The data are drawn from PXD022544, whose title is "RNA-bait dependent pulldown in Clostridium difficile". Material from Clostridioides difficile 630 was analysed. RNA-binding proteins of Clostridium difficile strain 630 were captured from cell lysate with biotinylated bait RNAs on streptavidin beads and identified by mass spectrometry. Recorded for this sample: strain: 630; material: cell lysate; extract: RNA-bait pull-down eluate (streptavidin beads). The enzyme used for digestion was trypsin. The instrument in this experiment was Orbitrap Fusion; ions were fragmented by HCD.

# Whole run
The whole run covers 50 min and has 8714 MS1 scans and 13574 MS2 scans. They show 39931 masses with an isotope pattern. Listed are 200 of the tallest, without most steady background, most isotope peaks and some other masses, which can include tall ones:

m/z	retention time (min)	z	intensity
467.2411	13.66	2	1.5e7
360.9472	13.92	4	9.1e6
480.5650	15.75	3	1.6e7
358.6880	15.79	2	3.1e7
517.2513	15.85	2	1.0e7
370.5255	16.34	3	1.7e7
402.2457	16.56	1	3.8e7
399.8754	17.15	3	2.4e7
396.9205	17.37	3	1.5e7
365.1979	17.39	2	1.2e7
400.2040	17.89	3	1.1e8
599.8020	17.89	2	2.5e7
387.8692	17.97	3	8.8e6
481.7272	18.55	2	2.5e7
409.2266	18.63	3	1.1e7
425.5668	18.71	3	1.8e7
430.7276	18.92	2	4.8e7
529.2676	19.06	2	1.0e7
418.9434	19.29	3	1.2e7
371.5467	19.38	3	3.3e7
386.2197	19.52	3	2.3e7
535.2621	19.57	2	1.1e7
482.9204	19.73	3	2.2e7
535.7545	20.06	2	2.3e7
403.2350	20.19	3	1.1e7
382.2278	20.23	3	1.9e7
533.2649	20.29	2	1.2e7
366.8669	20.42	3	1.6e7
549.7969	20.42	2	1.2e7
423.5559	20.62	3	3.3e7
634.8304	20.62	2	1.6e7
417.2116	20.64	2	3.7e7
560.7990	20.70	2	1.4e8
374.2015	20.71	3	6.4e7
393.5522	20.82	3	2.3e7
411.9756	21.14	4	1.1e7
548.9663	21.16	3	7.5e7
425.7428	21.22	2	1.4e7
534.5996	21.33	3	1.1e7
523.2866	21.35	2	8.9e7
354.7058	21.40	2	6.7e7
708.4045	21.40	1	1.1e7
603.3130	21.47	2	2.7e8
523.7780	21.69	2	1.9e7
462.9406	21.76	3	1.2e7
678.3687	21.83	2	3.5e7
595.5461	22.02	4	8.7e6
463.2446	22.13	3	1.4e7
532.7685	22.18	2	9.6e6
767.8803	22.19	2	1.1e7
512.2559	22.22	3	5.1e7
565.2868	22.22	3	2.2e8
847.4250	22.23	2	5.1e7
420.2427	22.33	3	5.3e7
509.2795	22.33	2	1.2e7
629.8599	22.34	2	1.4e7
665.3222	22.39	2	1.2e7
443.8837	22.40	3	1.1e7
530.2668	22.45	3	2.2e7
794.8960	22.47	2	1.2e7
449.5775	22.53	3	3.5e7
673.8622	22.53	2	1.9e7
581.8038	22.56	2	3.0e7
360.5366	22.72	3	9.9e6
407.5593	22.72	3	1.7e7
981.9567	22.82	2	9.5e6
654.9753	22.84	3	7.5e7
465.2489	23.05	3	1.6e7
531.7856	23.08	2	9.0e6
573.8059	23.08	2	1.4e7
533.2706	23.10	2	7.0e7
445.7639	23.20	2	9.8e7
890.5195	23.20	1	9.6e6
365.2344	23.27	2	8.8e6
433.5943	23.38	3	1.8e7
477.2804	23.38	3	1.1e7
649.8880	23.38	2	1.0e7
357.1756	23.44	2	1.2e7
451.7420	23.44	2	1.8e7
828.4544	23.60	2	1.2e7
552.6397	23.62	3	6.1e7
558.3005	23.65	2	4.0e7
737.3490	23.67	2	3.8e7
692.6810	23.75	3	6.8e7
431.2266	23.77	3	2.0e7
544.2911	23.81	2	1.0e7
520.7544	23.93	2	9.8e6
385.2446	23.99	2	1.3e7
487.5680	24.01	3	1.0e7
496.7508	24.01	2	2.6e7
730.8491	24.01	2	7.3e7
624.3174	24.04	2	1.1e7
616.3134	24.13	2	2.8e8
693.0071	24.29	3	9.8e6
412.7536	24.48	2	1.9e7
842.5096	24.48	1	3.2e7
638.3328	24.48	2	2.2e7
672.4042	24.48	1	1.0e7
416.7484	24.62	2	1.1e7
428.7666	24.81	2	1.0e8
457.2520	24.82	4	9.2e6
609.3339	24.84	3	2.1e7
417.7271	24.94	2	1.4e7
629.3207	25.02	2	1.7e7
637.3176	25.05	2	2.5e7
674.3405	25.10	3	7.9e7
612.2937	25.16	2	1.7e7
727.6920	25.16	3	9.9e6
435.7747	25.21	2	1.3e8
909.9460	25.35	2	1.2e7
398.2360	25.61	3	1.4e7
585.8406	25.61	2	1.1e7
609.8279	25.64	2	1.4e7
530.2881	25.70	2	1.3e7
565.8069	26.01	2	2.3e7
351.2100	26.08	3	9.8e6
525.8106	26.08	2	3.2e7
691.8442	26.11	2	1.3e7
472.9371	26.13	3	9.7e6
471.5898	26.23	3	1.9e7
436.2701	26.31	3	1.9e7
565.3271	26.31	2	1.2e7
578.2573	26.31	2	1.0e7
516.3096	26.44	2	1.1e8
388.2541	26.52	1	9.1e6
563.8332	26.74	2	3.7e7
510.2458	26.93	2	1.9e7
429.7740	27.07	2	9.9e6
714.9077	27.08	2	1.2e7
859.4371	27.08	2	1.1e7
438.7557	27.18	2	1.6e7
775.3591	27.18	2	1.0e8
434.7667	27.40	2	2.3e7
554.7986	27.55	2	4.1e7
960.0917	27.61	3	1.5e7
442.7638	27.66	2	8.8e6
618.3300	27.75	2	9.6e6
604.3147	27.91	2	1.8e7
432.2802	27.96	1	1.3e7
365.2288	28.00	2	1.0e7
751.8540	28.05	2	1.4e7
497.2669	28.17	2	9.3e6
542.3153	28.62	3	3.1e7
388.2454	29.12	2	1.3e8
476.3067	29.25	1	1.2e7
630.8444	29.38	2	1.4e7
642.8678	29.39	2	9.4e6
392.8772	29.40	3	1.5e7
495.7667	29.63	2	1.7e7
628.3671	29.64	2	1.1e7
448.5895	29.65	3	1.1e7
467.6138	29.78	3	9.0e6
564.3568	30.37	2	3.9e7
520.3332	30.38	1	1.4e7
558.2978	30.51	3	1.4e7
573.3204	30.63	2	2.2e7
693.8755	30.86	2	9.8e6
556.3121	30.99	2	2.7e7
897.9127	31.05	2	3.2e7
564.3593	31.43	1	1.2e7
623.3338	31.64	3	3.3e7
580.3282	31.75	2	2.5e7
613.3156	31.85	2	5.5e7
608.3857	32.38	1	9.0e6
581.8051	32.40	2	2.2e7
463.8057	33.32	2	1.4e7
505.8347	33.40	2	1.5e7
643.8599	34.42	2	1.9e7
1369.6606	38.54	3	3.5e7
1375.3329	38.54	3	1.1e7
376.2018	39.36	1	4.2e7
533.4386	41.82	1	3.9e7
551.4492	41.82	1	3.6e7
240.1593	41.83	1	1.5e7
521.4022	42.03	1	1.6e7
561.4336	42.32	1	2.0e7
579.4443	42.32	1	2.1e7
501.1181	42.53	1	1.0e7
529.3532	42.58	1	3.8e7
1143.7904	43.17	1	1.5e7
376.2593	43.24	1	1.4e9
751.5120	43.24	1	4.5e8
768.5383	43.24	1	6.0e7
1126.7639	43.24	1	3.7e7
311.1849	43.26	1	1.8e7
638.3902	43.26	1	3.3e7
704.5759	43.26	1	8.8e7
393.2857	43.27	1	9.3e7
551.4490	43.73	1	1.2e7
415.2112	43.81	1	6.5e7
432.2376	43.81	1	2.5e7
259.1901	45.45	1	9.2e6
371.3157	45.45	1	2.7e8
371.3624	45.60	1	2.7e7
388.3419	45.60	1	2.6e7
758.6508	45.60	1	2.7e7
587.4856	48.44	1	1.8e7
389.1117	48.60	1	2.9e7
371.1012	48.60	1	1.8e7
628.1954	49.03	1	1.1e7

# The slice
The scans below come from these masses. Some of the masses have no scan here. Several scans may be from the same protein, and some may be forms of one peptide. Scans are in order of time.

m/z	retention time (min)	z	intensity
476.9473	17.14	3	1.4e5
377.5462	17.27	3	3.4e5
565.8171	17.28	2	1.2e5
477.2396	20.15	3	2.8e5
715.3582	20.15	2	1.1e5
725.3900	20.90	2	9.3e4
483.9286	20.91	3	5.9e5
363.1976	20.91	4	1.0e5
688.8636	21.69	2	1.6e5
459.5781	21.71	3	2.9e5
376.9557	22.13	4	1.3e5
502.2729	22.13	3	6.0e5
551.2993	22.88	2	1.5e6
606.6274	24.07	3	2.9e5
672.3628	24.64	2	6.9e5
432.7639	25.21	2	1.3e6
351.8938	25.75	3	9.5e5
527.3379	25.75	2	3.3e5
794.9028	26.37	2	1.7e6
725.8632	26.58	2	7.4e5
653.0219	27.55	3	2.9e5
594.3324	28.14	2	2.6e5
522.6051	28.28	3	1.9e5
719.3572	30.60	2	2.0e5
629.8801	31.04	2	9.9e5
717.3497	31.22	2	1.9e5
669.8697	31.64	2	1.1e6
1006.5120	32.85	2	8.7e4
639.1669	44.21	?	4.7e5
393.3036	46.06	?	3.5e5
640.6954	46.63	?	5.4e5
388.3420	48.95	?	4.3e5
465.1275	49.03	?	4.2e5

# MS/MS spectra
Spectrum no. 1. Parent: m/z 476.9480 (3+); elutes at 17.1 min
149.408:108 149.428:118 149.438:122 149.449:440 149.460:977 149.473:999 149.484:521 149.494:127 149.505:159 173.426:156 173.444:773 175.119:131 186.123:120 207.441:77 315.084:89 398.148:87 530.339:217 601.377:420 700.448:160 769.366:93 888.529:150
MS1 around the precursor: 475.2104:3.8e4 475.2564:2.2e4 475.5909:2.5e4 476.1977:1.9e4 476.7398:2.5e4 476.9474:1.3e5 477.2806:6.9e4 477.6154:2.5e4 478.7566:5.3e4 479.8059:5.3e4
Top candidate: LGKNQSTVANKLR (prob. 90%)
Ions assigned: 175.119: y1 | 530.339: y4 | 601.377: y5 | 700.448: y6 | 888.529: y8

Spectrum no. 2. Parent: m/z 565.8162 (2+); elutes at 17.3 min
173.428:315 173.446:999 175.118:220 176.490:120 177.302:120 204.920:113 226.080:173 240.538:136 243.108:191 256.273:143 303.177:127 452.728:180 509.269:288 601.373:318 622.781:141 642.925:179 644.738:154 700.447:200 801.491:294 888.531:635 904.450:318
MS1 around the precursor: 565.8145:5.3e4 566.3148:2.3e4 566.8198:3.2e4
Compared with scan 1, this peptide measures about 298.20 Da lighter. The peaks in common include scan 1's y1, y5, y6 and y8.
Top candidate: NQSTVANKLR (prob. 99%)
Ions assigned: 175.118: y1 | 226.080: b2-NH3 | 243.108: b2 | 601.373: y5 | 700.447: y6 | 801.491: y7 | 888.531: y8

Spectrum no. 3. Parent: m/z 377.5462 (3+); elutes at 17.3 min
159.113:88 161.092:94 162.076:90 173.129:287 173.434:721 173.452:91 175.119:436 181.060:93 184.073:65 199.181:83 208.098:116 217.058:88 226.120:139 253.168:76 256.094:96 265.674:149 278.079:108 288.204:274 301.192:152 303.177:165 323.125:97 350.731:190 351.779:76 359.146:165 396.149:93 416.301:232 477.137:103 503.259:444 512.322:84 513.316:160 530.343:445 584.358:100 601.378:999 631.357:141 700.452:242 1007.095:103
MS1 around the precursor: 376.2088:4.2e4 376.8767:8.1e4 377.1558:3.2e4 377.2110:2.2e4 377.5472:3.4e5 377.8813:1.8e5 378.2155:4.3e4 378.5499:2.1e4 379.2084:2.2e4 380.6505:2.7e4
Same neutral mass as scan 2, in a different charge state and at about the same time. Recurring here: scan 2's y1, y5 and y6.
Top candidate: NQSTVANKLR (prob. 99%)
Ions assigned: 175.119: y1 | 265.674: y4++ | 288.204: y2 | 301.192: y5++ | 350.731: y6++ | 416.301: y3 | 513.316: y4-NH3 | 530.343: y4 | 584.358: y5-NH3 | 601.378: y5 | 700.452: y6

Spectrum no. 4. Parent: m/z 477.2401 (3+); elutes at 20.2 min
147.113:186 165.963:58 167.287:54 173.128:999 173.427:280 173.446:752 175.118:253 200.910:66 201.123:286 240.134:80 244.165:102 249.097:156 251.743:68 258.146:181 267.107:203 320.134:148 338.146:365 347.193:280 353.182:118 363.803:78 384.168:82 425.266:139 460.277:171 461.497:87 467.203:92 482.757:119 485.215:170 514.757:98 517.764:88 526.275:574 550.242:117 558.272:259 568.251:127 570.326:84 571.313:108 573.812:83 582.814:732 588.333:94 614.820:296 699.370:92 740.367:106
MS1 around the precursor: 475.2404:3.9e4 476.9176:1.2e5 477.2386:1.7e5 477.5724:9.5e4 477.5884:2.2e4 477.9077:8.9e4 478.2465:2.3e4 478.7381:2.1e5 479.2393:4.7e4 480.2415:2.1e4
Top candidate: EHAFTQQQLAEK (prob. 99%)
Ions assigned: 147.113: y1 | 249.097: b2-H2O | 258.146: y2-H2O | 267.107: b2 | 320.134: b3-H2O | 338.146: b3 | 347.193: y3 | 460.277: y4 | 467.203: b4-H2O | 485.215: b4 | 568.251: b5-H2O | 570.326: y5-H2O | 571.313: y5-NH3 | 588.333: y5 | 699.370: y6-NH3

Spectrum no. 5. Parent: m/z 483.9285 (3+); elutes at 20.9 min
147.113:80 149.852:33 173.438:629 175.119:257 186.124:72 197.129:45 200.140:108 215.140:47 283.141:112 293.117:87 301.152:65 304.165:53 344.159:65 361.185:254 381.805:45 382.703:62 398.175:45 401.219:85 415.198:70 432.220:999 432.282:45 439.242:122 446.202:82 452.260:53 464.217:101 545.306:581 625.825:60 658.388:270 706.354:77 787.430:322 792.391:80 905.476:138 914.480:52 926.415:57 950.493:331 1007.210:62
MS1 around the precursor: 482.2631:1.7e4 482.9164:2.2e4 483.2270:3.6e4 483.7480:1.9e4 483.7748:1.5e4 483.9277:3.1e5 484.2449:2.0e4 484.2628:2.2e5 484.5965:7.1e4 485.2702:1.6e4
Top candidate: AKDGKYELIAGER (prob. 99%)
Ions assigned: 175.119: y1 | 186.124: internal GK | 200.140: b2 | 293.117: internal YE | 301.152: internal KDG | 304.165: y2 | 344.159: y3-NH3 | 361.185: y3 | 415.198: y4-NH3 | 432.220: y4 | 464.217: internal DGKY | 545.306: y5 | 625.825: y11++ | 658.388: y6 | 787.430: y7 | 792.391: b7 | 905.476: b8 | 950.493: y8

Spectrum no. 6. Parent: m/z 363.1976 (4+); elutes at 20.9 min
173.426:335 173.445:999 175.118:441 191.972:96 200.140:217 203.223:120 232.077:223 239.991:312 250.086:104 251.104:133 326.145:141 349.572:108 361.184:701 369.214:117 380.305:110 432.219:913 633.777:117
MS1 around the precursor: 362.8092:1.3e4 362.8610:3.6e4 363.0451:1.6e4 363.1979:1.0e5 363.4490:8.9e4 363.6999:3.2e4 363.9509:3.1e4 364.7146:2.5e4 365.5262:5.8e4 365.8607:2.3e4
The same neutral mass as scan 5, at another charge and at about the same time. Shared peaks include that scan's b2, y1, y3 and y4.
Top candidate: AKDGKYELIAGER (prob. 90%)
Ions assigned: 175.118: y1 | 200.140: b2 | 361.184: y3 | 432.219: y4

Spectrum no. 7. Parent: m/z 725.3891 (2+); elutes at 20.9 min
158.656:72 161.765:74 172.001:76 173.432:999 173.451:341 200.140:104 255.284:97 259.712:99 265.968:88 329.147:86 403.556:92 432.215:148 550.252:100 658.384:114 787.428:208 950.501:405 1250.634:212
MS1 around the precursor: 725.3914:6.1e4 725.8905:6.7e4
Same neutral mass as scan 5, in a different charge state and at about the same time. The peaks in common include scan 5's b2, y4, y6, y7 and y8.
Top candidate: AKDGKYELIAGER (prob. 90%)
Ions assigned: 200.140: b2 | 432.215: y4 | 658.384: y6 | 787.428: y7 | 950.501: y8 | 1250.634: y11

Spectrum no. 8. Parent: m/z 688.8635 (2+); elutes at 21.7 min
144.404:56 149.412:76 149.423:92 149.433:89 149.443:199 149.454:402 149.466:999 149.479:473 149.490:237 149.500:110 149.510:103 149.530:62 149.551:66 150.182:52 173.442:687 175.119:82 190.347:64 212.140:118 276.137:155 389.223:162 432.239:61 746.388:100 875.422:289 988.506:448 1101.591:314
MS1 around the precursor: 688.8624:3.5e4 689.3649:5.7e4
Top candidate: M[Oxidation]KLIENNLTER (prob. 99%)
Ions assigned: 175.119: y1 | 212.140: b2-CH4SO | 276.137: b2 | 389.223: b3 | 746.388: y6 | 875.422: y7 | 988.506: y8 | 1101.591: y9

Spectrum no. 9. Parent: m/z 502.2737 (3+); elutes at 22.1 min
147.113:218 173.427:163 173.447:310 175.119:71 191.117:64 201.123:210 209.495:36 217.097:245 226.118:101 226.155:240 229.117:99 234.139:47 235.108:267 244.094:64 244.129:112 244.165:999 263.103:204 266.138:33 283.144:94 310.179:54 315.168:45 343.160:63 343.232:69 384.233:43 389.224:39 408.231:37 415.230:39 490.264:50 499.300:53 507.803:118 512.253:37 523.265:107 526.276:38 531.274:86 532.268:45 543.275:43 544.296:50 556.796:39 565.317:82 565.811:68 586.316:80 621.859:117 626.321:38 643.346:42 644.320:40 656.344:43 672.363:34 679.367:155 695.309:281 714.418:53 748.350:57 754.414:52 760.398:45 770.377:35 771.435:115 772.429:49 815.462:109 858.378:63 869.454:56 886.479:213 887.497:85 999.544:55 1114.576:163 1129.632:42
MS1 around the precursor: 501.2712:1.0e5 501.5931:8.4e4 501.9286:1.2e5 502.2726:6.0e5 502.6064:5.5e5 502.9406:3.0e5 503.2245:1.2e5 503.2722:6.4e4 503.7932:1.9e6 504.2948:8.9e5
Top candidate: FDIDKATKNEVPK (prob. 99%)
Ions assigned: 147.113: y1 | 226.155: y2-H2O | 235.108: a2 | 244.165: y2 | 263.103: b2 | 315.168: internal DKA | 343.160: internal NEV | 343.232: y3 | 408.231: y7++ | 415.230: internal ATKN | 507.803: y9++ | 556.796: y10-NH3++ | 565.317: y10++ | 586.316: y5 | 621.859: y11++ | 679.367: y12++ | 714.418: y6 | 815.462: y7 | 1129.632: y10

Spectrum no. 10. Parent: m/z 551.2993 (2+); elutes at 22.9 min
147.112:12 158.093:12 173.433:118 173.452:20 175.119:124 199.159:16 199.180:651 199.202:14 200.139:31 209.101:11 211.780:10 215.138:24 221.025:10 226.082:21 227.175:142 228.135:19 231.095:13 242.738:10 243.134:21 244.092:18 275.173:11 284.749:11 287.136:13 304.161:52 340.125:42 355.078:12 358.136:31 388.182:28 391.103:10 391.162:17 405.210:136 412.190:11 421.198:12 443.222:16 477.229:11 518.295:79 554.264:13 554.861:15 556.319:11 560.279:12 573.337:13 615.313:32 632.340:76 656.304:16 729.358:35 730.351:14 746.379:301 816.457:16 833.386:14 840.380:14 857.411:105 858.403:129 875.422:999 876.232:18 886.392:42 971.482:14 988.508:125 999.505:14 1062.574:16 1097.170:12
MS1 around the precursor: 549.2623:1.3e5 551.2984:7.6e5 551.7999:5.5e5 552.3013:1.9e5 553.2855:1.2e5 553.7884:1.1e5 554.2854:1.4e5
Against scan 8, this peptide measures about 275.13 Da lighter. Recurring here: that scan's y1, y6, y7 and y8.
Top candidate: LIENNLTER (prob. 99%)
Ions assigned: 158.093: y1-NH3 | 175.119: y1 | 199.180: a2 | 200.139: internal NL-CO | 215.138: internal LT | 226.082: internal EN-H2O | 227.175: b2 | 228.135: internal NL | 243.134: internal IE | 244.092: internal EN | 287.136: y2-NH3 | 304.161: y2 | 340.125: internal ENN-H2O | 358.136: internal ENN | 388.182: y3-NH3 | 405.210: y3 | 443.222: internal NNLT | 518.295: y4 | 615.313: y5-NH3 | 632.340: y5 | 729.358: y6-NH3 | 746.379: y6 | 857.411: y7-H2O | 858.403: y7-NH3 | 875.422: y7 | 971.482: y8-NH3 | 988.508: y8

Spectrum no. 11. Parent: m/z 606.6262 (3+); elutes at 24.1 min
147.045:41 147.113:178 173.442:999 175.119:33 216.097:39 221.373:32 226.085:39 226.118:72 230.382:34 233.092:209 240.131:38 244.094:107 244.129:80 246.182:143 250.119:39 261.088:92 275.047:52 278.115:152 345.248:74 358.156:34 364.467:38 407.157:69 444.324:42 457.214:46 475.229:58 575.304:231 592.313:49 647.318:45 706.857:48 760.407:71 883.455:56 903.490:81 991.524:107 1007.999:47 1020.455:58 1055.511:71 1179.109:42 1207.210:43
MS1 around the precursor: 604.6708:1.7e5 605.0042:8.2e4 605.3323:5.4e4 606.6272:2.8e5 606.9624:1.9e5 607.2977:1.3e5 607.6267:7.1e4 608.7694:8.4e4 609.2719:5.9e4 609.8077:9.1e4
Top candidate: YNEIDKGDYM[Oxidation]EVVVK (prob. 99%)
Ions assigned: 147.113: y1 | 246.182: y2 | 250.119: a2 | 261.088: b2-NH3 | 278.115: b2 | 345.248: y3 | 407.157: b3 | 444.324: y4 | 592.313: y10++ | 883.455: y7 | 1055.511: y9

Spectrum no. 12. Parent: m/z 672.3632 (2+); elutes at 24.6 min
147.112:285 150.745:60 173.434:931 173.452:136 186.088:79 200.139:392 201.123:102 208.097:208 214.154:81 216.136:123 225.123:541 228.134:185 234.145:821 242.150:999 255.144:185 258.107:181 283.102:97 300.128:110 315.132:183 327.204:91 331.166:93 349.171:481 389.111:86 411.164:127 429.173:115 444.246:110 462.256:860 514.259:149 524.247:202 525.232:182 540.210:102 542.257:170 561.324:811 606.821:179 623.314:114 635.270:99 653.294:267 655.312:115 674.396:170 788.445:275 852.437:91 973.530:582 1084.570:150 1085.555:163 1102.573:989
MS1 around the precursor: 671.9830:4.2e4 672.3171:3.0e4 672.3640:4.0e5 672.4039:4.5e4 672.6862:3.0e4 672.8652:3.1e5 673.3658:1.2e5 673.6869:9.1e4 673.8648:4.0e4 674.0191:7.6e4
Top candidate: LQEGQNIVLDSK (prob. 99%)
Ions assigned: 147.112: y1 | 186.088: internal GQ | 200.139: internal NI-CO | 214.154: a2 | 216.136: y2-H2O | 225.123: b2-NH3 | 228.134: internal NI | 234.145: y2 | 242.150: b2 | 258.107: internal QE | 300.128: internal GQN | 315.132: internal QEG | 327.204: internal NIV | 349.171: y3 | 429.173: internal EGQN | 444.246: y4-H2O | 462.256: y4 | 561.324: y5 | 653.294: b6-NH3 | 788.445: y7 | 973.530: y9 | 1084.570: y10-H2O | 1085.555: y10-NH3 | 1102.573: y10

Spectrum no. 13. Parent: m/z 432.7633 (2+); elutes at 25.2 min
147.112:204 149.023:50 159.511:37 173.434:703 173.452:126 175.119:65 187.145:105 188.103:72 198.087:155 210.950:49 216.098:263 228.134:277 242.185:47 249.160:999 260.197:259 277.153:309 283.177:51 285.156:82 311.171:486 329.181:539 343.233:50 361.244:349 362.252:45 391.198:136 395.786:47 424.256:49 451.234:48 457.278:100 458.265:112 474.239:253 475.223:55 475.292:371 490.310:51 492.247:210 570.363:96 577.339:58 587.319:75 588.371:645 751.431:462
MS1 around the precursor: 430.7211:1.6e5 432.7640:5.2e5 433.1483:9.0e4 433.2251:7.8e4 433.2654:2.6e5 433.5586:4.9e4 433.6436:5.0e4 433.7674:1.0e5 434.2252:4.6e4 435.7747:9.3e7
Top candidate: IYINTIK (prob. 99%)
Ions assigned: 147.112: y1 | 188.103: internal NT-CO | 198.087: internal NT-H2O | 216.098: internal NT | 228.134: internal IN | 242.185: y2-H2O | 249.160: a2 | 260.197: y2 | 277.153: b2 | 311.171: internal INT-H2O | 329.181: internal INT | 343.233: y3-H2O | 361.244: y3 | 391.198: internal YIN | 424.256: precursor-NH3++ | 457.278: y4-H2O | 458.265: y4-NH3 | 475.292: y4 | 492.247: internal YINT | 570.363: y5-H2O | 587.319: b5-H2O | 588.371: y5 | 751.431: y6

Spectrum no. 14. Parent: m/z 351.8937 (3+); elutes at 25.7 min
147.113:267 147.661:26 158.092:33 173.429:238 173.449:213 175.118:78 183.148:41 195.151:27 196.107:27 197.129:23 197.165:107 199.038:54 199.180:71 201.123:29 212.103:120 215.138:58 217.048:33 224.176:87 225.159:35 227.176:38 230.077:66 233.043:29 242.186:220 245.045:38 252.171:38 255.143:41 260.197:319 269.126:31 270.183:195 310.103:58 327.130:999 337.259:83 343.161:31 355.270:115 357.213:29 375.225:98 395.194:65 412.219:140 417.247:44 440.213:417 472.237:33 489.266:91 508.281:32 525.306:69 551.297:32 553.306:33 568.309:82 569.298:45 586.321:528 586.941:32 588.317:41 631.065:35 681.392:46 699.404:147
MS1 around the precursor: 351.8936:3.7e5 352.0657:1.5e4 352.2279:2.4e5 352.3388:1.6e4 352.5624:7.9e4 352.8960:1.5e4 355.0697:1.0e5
Top candidate: ILKLPNDIK (prob. 99%)
Ions assigned: 147.113: y1 | 199.180: a2 | 227.176: b2 | 242.186: y2-H2O | 260.197: y2 | 327.130: internal PND | 337.259: b3-H2O | 343.161: internal NDI | 355.270: b3 | 357.213: y3-H2O | 375.225: y3 | 440.213: internal LPND | 472.237: y4-NH3 | 489.266: y4 | 568.309: y5-H2O | 569.298: y5-NH3 | 586.321: y5 | 681.392: y6-H2O | 699.404: y6

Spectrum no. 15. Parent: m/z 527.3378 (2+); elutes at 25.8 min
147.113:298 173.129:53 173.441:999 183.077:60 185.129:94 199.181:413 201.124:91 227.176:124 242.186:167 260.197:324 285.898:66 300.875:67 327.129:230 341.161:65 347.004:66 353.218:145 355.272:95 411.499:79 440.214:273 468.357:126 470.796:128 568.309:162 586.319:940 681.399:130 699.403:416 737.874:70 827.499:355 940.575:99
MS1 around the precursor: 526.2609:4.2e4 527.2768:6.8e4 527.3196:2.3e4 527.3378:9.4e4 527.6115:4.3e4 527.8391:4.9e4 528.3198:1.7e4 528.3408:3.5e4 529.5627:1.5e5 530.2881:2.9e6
Same neutral mass as scan 14, in a different charge state and at about the same time. Shared peaks include that scan's b2, b3, y1, y2, y5 and y6.
Top candidate: ILKLPNDIK (prob. 99%)
Ions assigned: 147.113: y1 | 199.181: a2 | 227.176: b2 | 242.186: y2-H2O | 260.197: y2 | 327.129: internal PND | 355.272: b3 | 440.214: internal LPND | 468.357: b4 | 470.796: y8++ | 568.309: y5-H2O | 586.319: y5 | 681.399: y6-H2O | 699.403: y6 | 827.499: y7 | 940.575: y8

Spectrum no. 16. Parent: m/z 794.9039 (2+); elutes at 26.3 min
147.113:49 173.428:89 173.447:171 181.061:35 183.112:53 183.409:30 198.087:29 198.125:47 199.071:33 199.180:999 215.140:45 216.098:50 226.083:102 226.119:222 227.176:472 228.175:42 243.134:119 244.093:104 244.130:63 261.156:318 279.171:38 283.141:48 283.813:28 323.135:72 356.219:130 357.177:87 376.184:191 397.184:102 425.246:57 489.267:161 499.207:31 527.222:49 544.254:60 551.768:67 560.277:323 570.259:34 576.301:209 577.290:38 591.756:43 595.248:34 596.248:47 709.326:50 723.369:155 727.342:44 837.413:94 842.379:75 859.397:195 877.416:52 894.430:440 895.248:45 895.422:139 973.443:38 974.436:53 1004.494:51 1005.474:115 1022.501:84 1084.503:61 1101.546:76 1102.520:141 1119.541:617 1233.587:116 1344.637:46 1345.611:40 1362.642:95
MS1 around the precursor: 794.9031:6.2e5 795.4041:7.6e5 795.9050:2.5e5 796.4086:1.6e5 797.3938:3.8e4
Top candidate: IIENPQGNFSLDNK (prob. 99%)
Ions assigned: 147.113: y1 | 198.125: internal PQ-CO | 199.180: a2 | 215.140: internal IE-CO | 216.098: internal EN-CO | 226.083: internal EN-H2O | 226.119: internal PQ | 227.176: b2 | 243.134: internal IE | 244.093: internal EN | 244.130: y2-NH3 | 261.156: y2 | 283.141: internal PQG | 356.219: b3 | 357.177: internal IEN | 376.184: y3 | 397.184: internal NPQG | 489.267: y4 | 544.254: internal PQGNF | 551.768: y10-NH3++ | 560.277: y10++ | 576.301: y5 | 723.369: y6 | 837.413: y7 | 877.416: y8-NH3 | 894.430: y8 | 1004.494: y9-H2O | 1005.474: y9-NH3 | 1022.501: y9 | 1101.546: y10-H2O | 1102.520: y10-NH3 | 1119.541: y10 | 1233.587: y11 | 1344.637: y12-H2O | 1345.611: y12-NH3 | 1362.642: y12

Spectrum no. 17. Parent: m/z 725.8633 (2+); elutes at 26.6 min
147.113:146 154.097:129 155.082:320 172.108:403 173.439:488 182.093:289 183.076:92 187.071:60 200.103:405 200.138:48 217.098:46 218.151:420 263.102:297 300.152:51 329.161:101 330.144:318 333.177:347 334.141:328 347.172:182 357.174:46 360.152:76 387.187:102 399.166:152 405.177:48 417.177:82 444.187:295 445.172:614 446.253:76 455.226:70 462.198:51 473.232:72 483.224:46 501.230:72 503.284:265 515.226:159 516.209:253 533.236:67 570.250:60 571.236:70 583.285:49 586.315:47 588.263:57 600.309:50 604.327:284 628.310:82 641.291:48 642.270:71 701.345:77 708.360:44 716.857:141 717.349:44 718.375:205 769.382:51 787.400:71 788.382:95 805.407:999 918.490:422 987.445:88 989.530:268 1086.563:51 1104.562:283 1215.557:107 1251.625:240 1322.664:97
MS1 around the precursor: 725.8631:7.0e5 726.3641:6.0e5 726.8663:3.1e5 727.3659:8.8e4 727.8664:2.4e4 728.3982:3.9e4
Top candidate: QAFDAISNTGIDAK (prob. 99%)
Ions assigned: 147.113: y1 | 172.108: a2 | 182.093: b2-H2O | 183.076: b2-NH3 | 187.071: internal DA | 200.103: b2 | 200.138: y2-H2O | 218.151: y2 | 263.102: internal FD | 329.161: b3-H2O | 330.144: b3-NH3 | 333.177: y3 | 334.141: internal AFD | 347.172: b3 | 360.152: internal SNTG | 387.187: internal DAIS | 405.177: internal AFDA | 444.187: b4-H2O | 445.172: b4-NH3 | 462.198: b4 | 503.284: y5 | 515.226: b5-H2O | 516.209: b5-NH3 | 533.236: b5 | 586.315: y6-H2O | 604.327: y6 | 628.310: b6-H2O | 701.345: y7-NH3 | 716.857: precursor-H2O++ | 717.349: precursor-NH3++ | 718.375: y7 | 787.400: y8-H2O | 788.382: y8-NH3 | 805.407: y8 | 918.490: y9 | 989.530: y10 | 1104.562: y11 | 1215.557: b12-H2O | 1251.625: y12 | 1322.664: y13

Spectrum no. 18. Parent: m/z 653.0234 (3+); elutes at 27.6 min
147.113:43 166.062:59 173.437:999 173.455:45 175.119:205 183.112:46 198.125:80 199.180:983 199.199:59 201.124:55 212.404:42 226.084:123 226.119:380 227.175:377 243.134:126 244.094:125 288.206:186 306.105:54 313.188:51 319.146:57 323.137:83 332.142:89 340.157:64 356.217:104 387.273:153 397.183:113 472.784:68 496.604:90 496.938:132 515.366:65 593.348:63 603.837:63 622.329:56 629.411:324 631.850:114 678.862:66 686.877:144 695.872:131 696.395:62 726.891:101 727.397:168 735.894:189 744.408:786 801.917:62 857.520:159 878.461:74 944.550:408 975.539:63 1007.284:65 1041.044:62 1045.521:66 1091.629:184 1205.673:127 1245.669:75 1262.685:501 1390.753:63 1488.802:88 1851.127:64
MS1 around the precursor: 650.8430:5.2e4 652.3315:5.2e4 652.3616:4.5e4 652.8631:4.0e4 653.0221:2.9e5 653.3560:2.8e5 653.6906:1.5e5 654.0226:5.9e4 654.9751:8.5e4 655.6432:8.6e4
Compared with scan 16, this peptide measures about 368.26 Da heavier. Recurring here: that scan's b2 and b3. Moved by the same mass: that scan's y1 to 515.366 (y4 here), y2 to 629.411 (y5 here), y4 to 857.520 (y7 here), y5 to 944.550 (y8 here), y6 to 1091.629 (y9 here).
Top candidate: IIENPQGNFSLDNKVLR (prob. 99%)
Ions assigned: 175.119: y1 | 183.112: internal SL-H2O | 198.125: internal PQ-CO | 199.180: a2 | 201.124: internal SL | 226.084: internal EN-H2O | 226.119: internal PQ | 227.175: b2 | 243.134: internal IE | 244.094: internal EN | 288.206: y2 | 356.217: b3 | 387.273: y3 | 397.183: internal NPQG | 472.784: y8++ | 515.366: y4 | 629.411: y5 | 631.850: y11++ | 686.877: y12-H2O++ | 695.872: y12++ | 727.397: y6-NH3 | 735.894: y13-NH3++ | 744.408: y13++ | 857.520: y7 | 944.550: y8 | 1091.629: y9 | 1205.673: y10 | 1245.669: y11-NH3 | 1262.685: y11 | 1390.753: y12

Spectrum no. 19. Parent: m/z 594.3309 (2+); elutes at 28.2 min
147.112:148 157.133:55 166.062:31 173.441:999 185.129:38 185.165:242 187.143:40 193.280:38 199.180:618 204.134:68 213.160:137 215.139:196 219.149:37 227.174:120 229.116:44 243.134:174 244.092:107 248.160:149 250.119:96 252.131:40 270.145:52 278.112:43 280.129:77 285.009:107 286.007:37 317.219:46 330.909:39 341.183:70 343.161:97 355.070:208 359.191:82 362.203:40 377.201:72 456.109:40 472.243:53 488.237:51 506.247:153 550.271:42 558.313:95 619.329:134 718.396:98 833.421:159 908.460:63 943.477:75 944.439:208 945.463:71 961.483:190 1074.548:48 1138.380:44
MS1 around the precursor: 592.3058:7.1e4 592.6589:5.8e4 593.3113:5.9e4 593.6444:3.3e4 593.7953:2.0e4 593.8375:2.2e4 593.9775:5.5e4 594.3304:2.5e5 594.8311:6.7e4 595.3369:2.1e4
Top candidate: LIQDVLEETK (prob. 99%)
Ions assigned: 147.112: y1 | 185.165: internal VL-CO | 199.180: a2 | 213.160: internal VL | 215.139: internal LE-CO | 227.174: b2 | 243.134: internal LE | 244.092: internal QD | 248.160: y2 | 343.161: internal QDV | 359.191: y3-H2O | 377.201: y3 | 472.243: y8-H2O++ | 488.237: y4-H2O | 506.247: y4 | 619.329: y5 | 718.396: y6 | 833.421: y7 | 943.477: y8-H2O | 961.483: y8 | 1074.548: y9

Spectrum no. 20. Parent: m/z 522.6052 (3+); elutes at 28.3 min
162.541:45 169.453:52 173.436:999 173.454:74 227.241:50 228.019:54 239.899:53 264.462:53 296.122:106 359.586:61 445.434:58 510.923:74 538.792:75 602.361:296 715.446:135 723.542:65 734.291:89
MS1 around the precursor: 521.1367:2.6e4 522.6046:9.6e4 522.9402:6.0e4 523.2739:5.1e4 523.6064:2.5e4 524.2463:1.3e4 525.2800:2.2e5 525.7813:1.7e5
Top candidate: QYTPDM[Oxidation]VLGELRK (prob. 90%)
Ions assigned: 538.792: y9++ | 602.361: y5 | 715.446: y6 | 734.291: b6-H2O

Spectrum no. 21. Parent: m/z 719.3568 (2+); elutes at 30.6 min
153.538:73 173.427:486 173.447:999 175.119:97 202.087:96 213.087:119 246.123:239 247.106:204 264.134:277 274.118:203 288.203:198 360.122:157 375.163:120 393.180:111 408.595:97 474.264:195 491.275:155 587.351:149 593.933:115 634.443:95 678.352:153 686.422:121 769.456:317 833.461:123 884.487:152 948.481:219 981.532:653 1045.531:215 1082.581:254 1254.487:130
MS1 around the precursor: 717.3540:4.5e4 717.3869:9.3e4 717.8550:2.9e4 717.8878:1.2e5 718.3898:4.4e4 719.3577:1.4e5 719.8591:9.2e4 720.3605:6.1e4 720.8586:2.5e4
Top candidate: QYTPDM[Oxidation]VLGELR (prob. 99%)
Ions assigned: 175.119: y1 | 264.134: a2 | 274.118: b2-H2O | 288.203: y2 | 360.122: internal PDM[Oxidation] | 375.163: b3-H2O | 393.180: b3 | 474.264: y4 | 587.351: y5 | 686.422: y6 | 769.456: y7-CH4SO | 833.461: y7 | 884.487: y8-CH4SO | 948.481: y8 | 981.532: y9-CH4SO | 1045.531: y9 | 1082.581: y10-CH4SO

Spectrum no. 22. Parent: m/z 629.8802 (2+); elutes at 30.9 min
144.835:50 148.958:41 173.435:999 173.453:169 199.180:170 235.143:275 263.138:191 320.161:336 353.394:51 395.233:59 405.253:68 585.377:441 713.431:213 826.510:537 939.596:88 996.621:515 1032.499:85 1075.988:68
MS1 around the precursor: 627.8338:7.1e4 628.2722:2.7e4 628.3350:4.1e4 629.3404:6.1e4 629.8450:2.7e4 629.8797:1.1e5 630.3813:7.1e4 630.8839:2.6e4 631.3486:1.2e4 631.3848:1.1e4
Top candidate: VYGIIQPITVR (prob. 99%)
Ions assigned: 235.143: a2 | 263.138: b2 | 320.161: b3 | 405.253: y7-NH3++ | 585.377: y5 | 713.431: y6 | 826.510: y7 | 939.596: y8 | 996.621: y9

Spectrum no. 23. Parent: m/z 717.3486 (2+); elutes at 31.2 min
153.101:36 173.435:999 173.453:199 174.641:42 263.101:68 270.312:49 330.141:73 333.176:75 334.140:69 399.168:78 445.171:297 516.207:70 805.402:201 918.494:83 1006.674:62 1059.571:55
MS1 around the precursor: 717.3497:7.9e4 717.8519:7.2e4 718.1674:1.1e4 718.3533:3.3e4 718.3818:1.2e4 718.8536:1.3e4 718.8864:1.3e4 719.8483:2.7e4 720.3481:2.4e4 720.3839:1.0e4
Relative to scan 17, this peptide measures about 17.03 Da lighter. The peaks in common include scan 17's y3, y8 and y9. Shifted by that mass: that scan's b3 to 330.141, b4 to 445.171, b5 to 516.207.
Top candidate: [Gln->pyro-Glu]-QAFDAISNTGIDAK (prob. 90%)
Ions assigned: 330.141: b3 | 333.176: y3 | 334.140: internal AFD | 445.171: b4 | 516.207: b5 | 805.402: y8 | 918.494: y9

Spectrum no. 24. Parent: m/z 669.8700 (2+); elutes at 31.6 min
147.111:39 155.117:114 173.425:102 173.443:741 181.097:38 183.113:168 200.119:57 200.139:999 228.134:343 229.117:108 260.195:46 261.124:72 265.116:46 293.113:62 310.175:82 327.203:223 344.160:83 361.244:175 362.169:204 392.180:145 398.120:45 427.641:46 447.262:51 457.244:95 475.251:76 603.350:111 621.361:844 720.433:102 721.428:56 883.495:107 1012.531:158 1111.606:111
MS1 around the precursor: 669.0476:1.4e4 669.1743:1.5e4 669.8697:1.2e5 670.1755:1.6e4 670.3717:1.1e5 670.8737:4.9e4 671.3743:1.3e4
Top candidate: NLVEYVPYTLK (prob. 99%)
Ions assigned: 147.111: y1 | 200.139: a2 | 228.134: b2 | 229.117: internal VE | 260.195: y2 | 261.124: internal PY | 265.116: internal YT | 293.113: internal EY | 310.175: b3-NH3 | 327.203: b3 | 344.160: internal PYT-H2O | 361.244: y3 | 362.169: internal PYT | 392.180: internal VEY | 603.350: y5-H2O | 621.361: y5 | 720.433: y6 | 883.495: y7 | 1012.531: y8 | 1111.606: y9

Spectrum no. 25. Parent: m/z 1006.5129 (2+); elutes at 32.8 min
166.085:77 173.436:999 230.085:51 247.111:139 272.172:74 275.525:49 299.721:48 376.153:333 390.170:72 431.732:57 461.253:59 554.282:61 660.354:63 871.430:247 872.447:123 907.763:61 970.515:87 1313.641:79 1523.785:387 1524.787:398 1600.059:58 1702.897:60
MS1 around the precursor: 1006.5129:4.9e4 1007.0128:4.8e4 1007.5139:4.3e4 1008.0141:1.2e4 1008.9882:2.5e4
Top candidate: VM[Oxidation]EIPIEDVVPNPYQPR (prob. 99%)
Ions assigned: 247.111: b2 | 272.172: y2 | 376.153: b3 | 390.170: internal M[Oxidation]EI | 554.282: internal PIEDV | 660.354: y5 | 871.430: y7 | 970.515: y8 | 1313.641: y11 | 1523.785: y13 | 1524.787: y13 iso1

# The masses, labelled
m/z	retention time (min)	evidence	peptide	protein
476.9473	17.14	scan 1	LGKNQSTVANKLR	Stage 0 sporulation protein,DNA-binding protein Spo0J-like (Q181S5)
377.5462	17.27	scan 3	NQSTVANKLR	Stage 0 sporulation protein,DNA-binding protein Spo0J-like (Q181S5)
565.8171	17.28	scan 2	NQSTVANKLR	Stage 0 sporulation protein,DNA-binding protein Spo0J-like (Q181S5)
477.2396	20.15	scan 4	EHAFTQQQLAEK	Stage 0 sporulation protein,DNA-binding protein Spo0J-like (Q181S5)
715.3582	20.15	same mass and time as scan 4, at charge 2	EHAFTQQQLAEK	Stage 0 sporulation protein,DNA-binding protein Spo0J-like (Q181S5)
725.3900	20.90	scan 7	AKDGKYELIAGER	Stage 0 sporulation protein,DNA-binding protein Spo0J-like (Q181S5)
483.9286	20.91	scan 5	AKDGKYELIAGER	Stage 0 sporulation protein,DNA-binding protein Spo0J-like (Q181S5)
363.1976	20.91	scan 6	AKDGKYELIAGER	Stage 0 sporulation protein,DNA-binding protein Spo0J-like (Q181S5)
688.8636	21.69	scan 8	M[Oxidation]KLIENNLTER	Stage 0 sporulation protein,DNA-binding protein Spo0J-like (Q181S5)
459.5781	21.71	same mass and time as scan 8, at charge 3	M[Oxidation]KLIENNLTER	Stage 0 sporulation protein,DNA-binding protein Spo0J-like (Q181S5)
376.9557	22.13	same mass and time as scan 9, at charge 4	FDIDKATKNEVPK	rnz
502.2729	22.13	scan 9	FDIDKATKNEVPK	rnz
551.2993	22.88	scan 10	LIENNLTER	Stage 0 sporulation protein,DNA-binding protein Spo0J-like (Q181S5)
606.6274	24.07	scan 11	YNEIDKGDYM[Oxidation]EVVVK	Stage 0 sporulation protein,DNA-binding protein Spo0J-like (Q181S5)
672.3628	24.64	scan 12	LQEGQNIVLDSK	rnz
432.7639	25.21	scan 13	IYINTIK	Stage 0 sporulation protein,DNA-binding protein Spo0J-like (Q181S5)
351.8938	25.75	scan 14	ILKLPNDIK	Stage 0 sporulation protein,DNA-binding protein Spo0J-like (Q181S5)
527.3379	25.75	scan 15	ILKLPNDIK	Stage 0 sporulation protein,DNA-binding protein Spo0J-like (Q181S5)
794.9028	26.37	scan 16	IIENPQGNFSLDNK	rnz
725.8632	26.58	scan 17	QAFDAISNTGIDAK	Stage 0 sporulation protein,DNA-binding protein Spo0J-like (Q181S5)
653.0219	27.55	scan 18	IIENPQGNFSLDNKVLR	rnz
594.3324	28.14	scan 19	LIQDVLEETK	Stage 0 sporulation protein,DNA-binding protein Spo0J-like (Q181S5)
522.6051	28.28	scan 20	QYTPDM[Oxidation]VLGELRK	rnz
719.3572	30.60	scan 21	QYTPDM[Oxidation]VLGELR	rnz
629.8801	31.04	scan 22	VYGIIQPITVR	Stage 0 sporulation protein,DNA-binding protein Spo0J-like (Q181S5)
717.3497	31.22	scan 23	[Gln->pyro-Glu]-QAFDAISNTGIDAK	Stage 0 sporulation protein,DNA-binding protein Spo0J-like (Q181S5)
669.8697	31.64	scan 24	NLVEYVPYTLK	rnz
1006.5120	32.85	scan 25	VM[Oxidation]EIPIEDVVPNPYQPR	Stage 0 sporulation protein,DNA-binding protein Spo0J-like (Q181S5)
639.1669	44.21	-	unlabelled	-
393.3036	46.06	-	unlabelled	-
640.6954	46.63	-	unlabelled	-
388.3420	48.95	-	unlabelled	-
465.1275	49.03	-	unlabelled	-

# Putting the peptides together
- Scans 1, 2, 3, 4, 5, 6, 7, 8, 10, 11, 13, 14, 15, 17, 19, 22, 23 and 25: 13 peptides of Stage 0 sporulation protein,DNA-binding protein Spo0J-like (CD630_36730, Q181S5). These scans cover residues 6-22, 39-62, 116-160, 194-203 and 222-257 of its 261 residues.
- Scans 9, 12, 16, 18, 20, 21 and 24: 7 peptides of Ribonuclease Z (rnz, Q182M7). These scans cover residues 103-130, 158-170 and 176-200 of its 305 residues.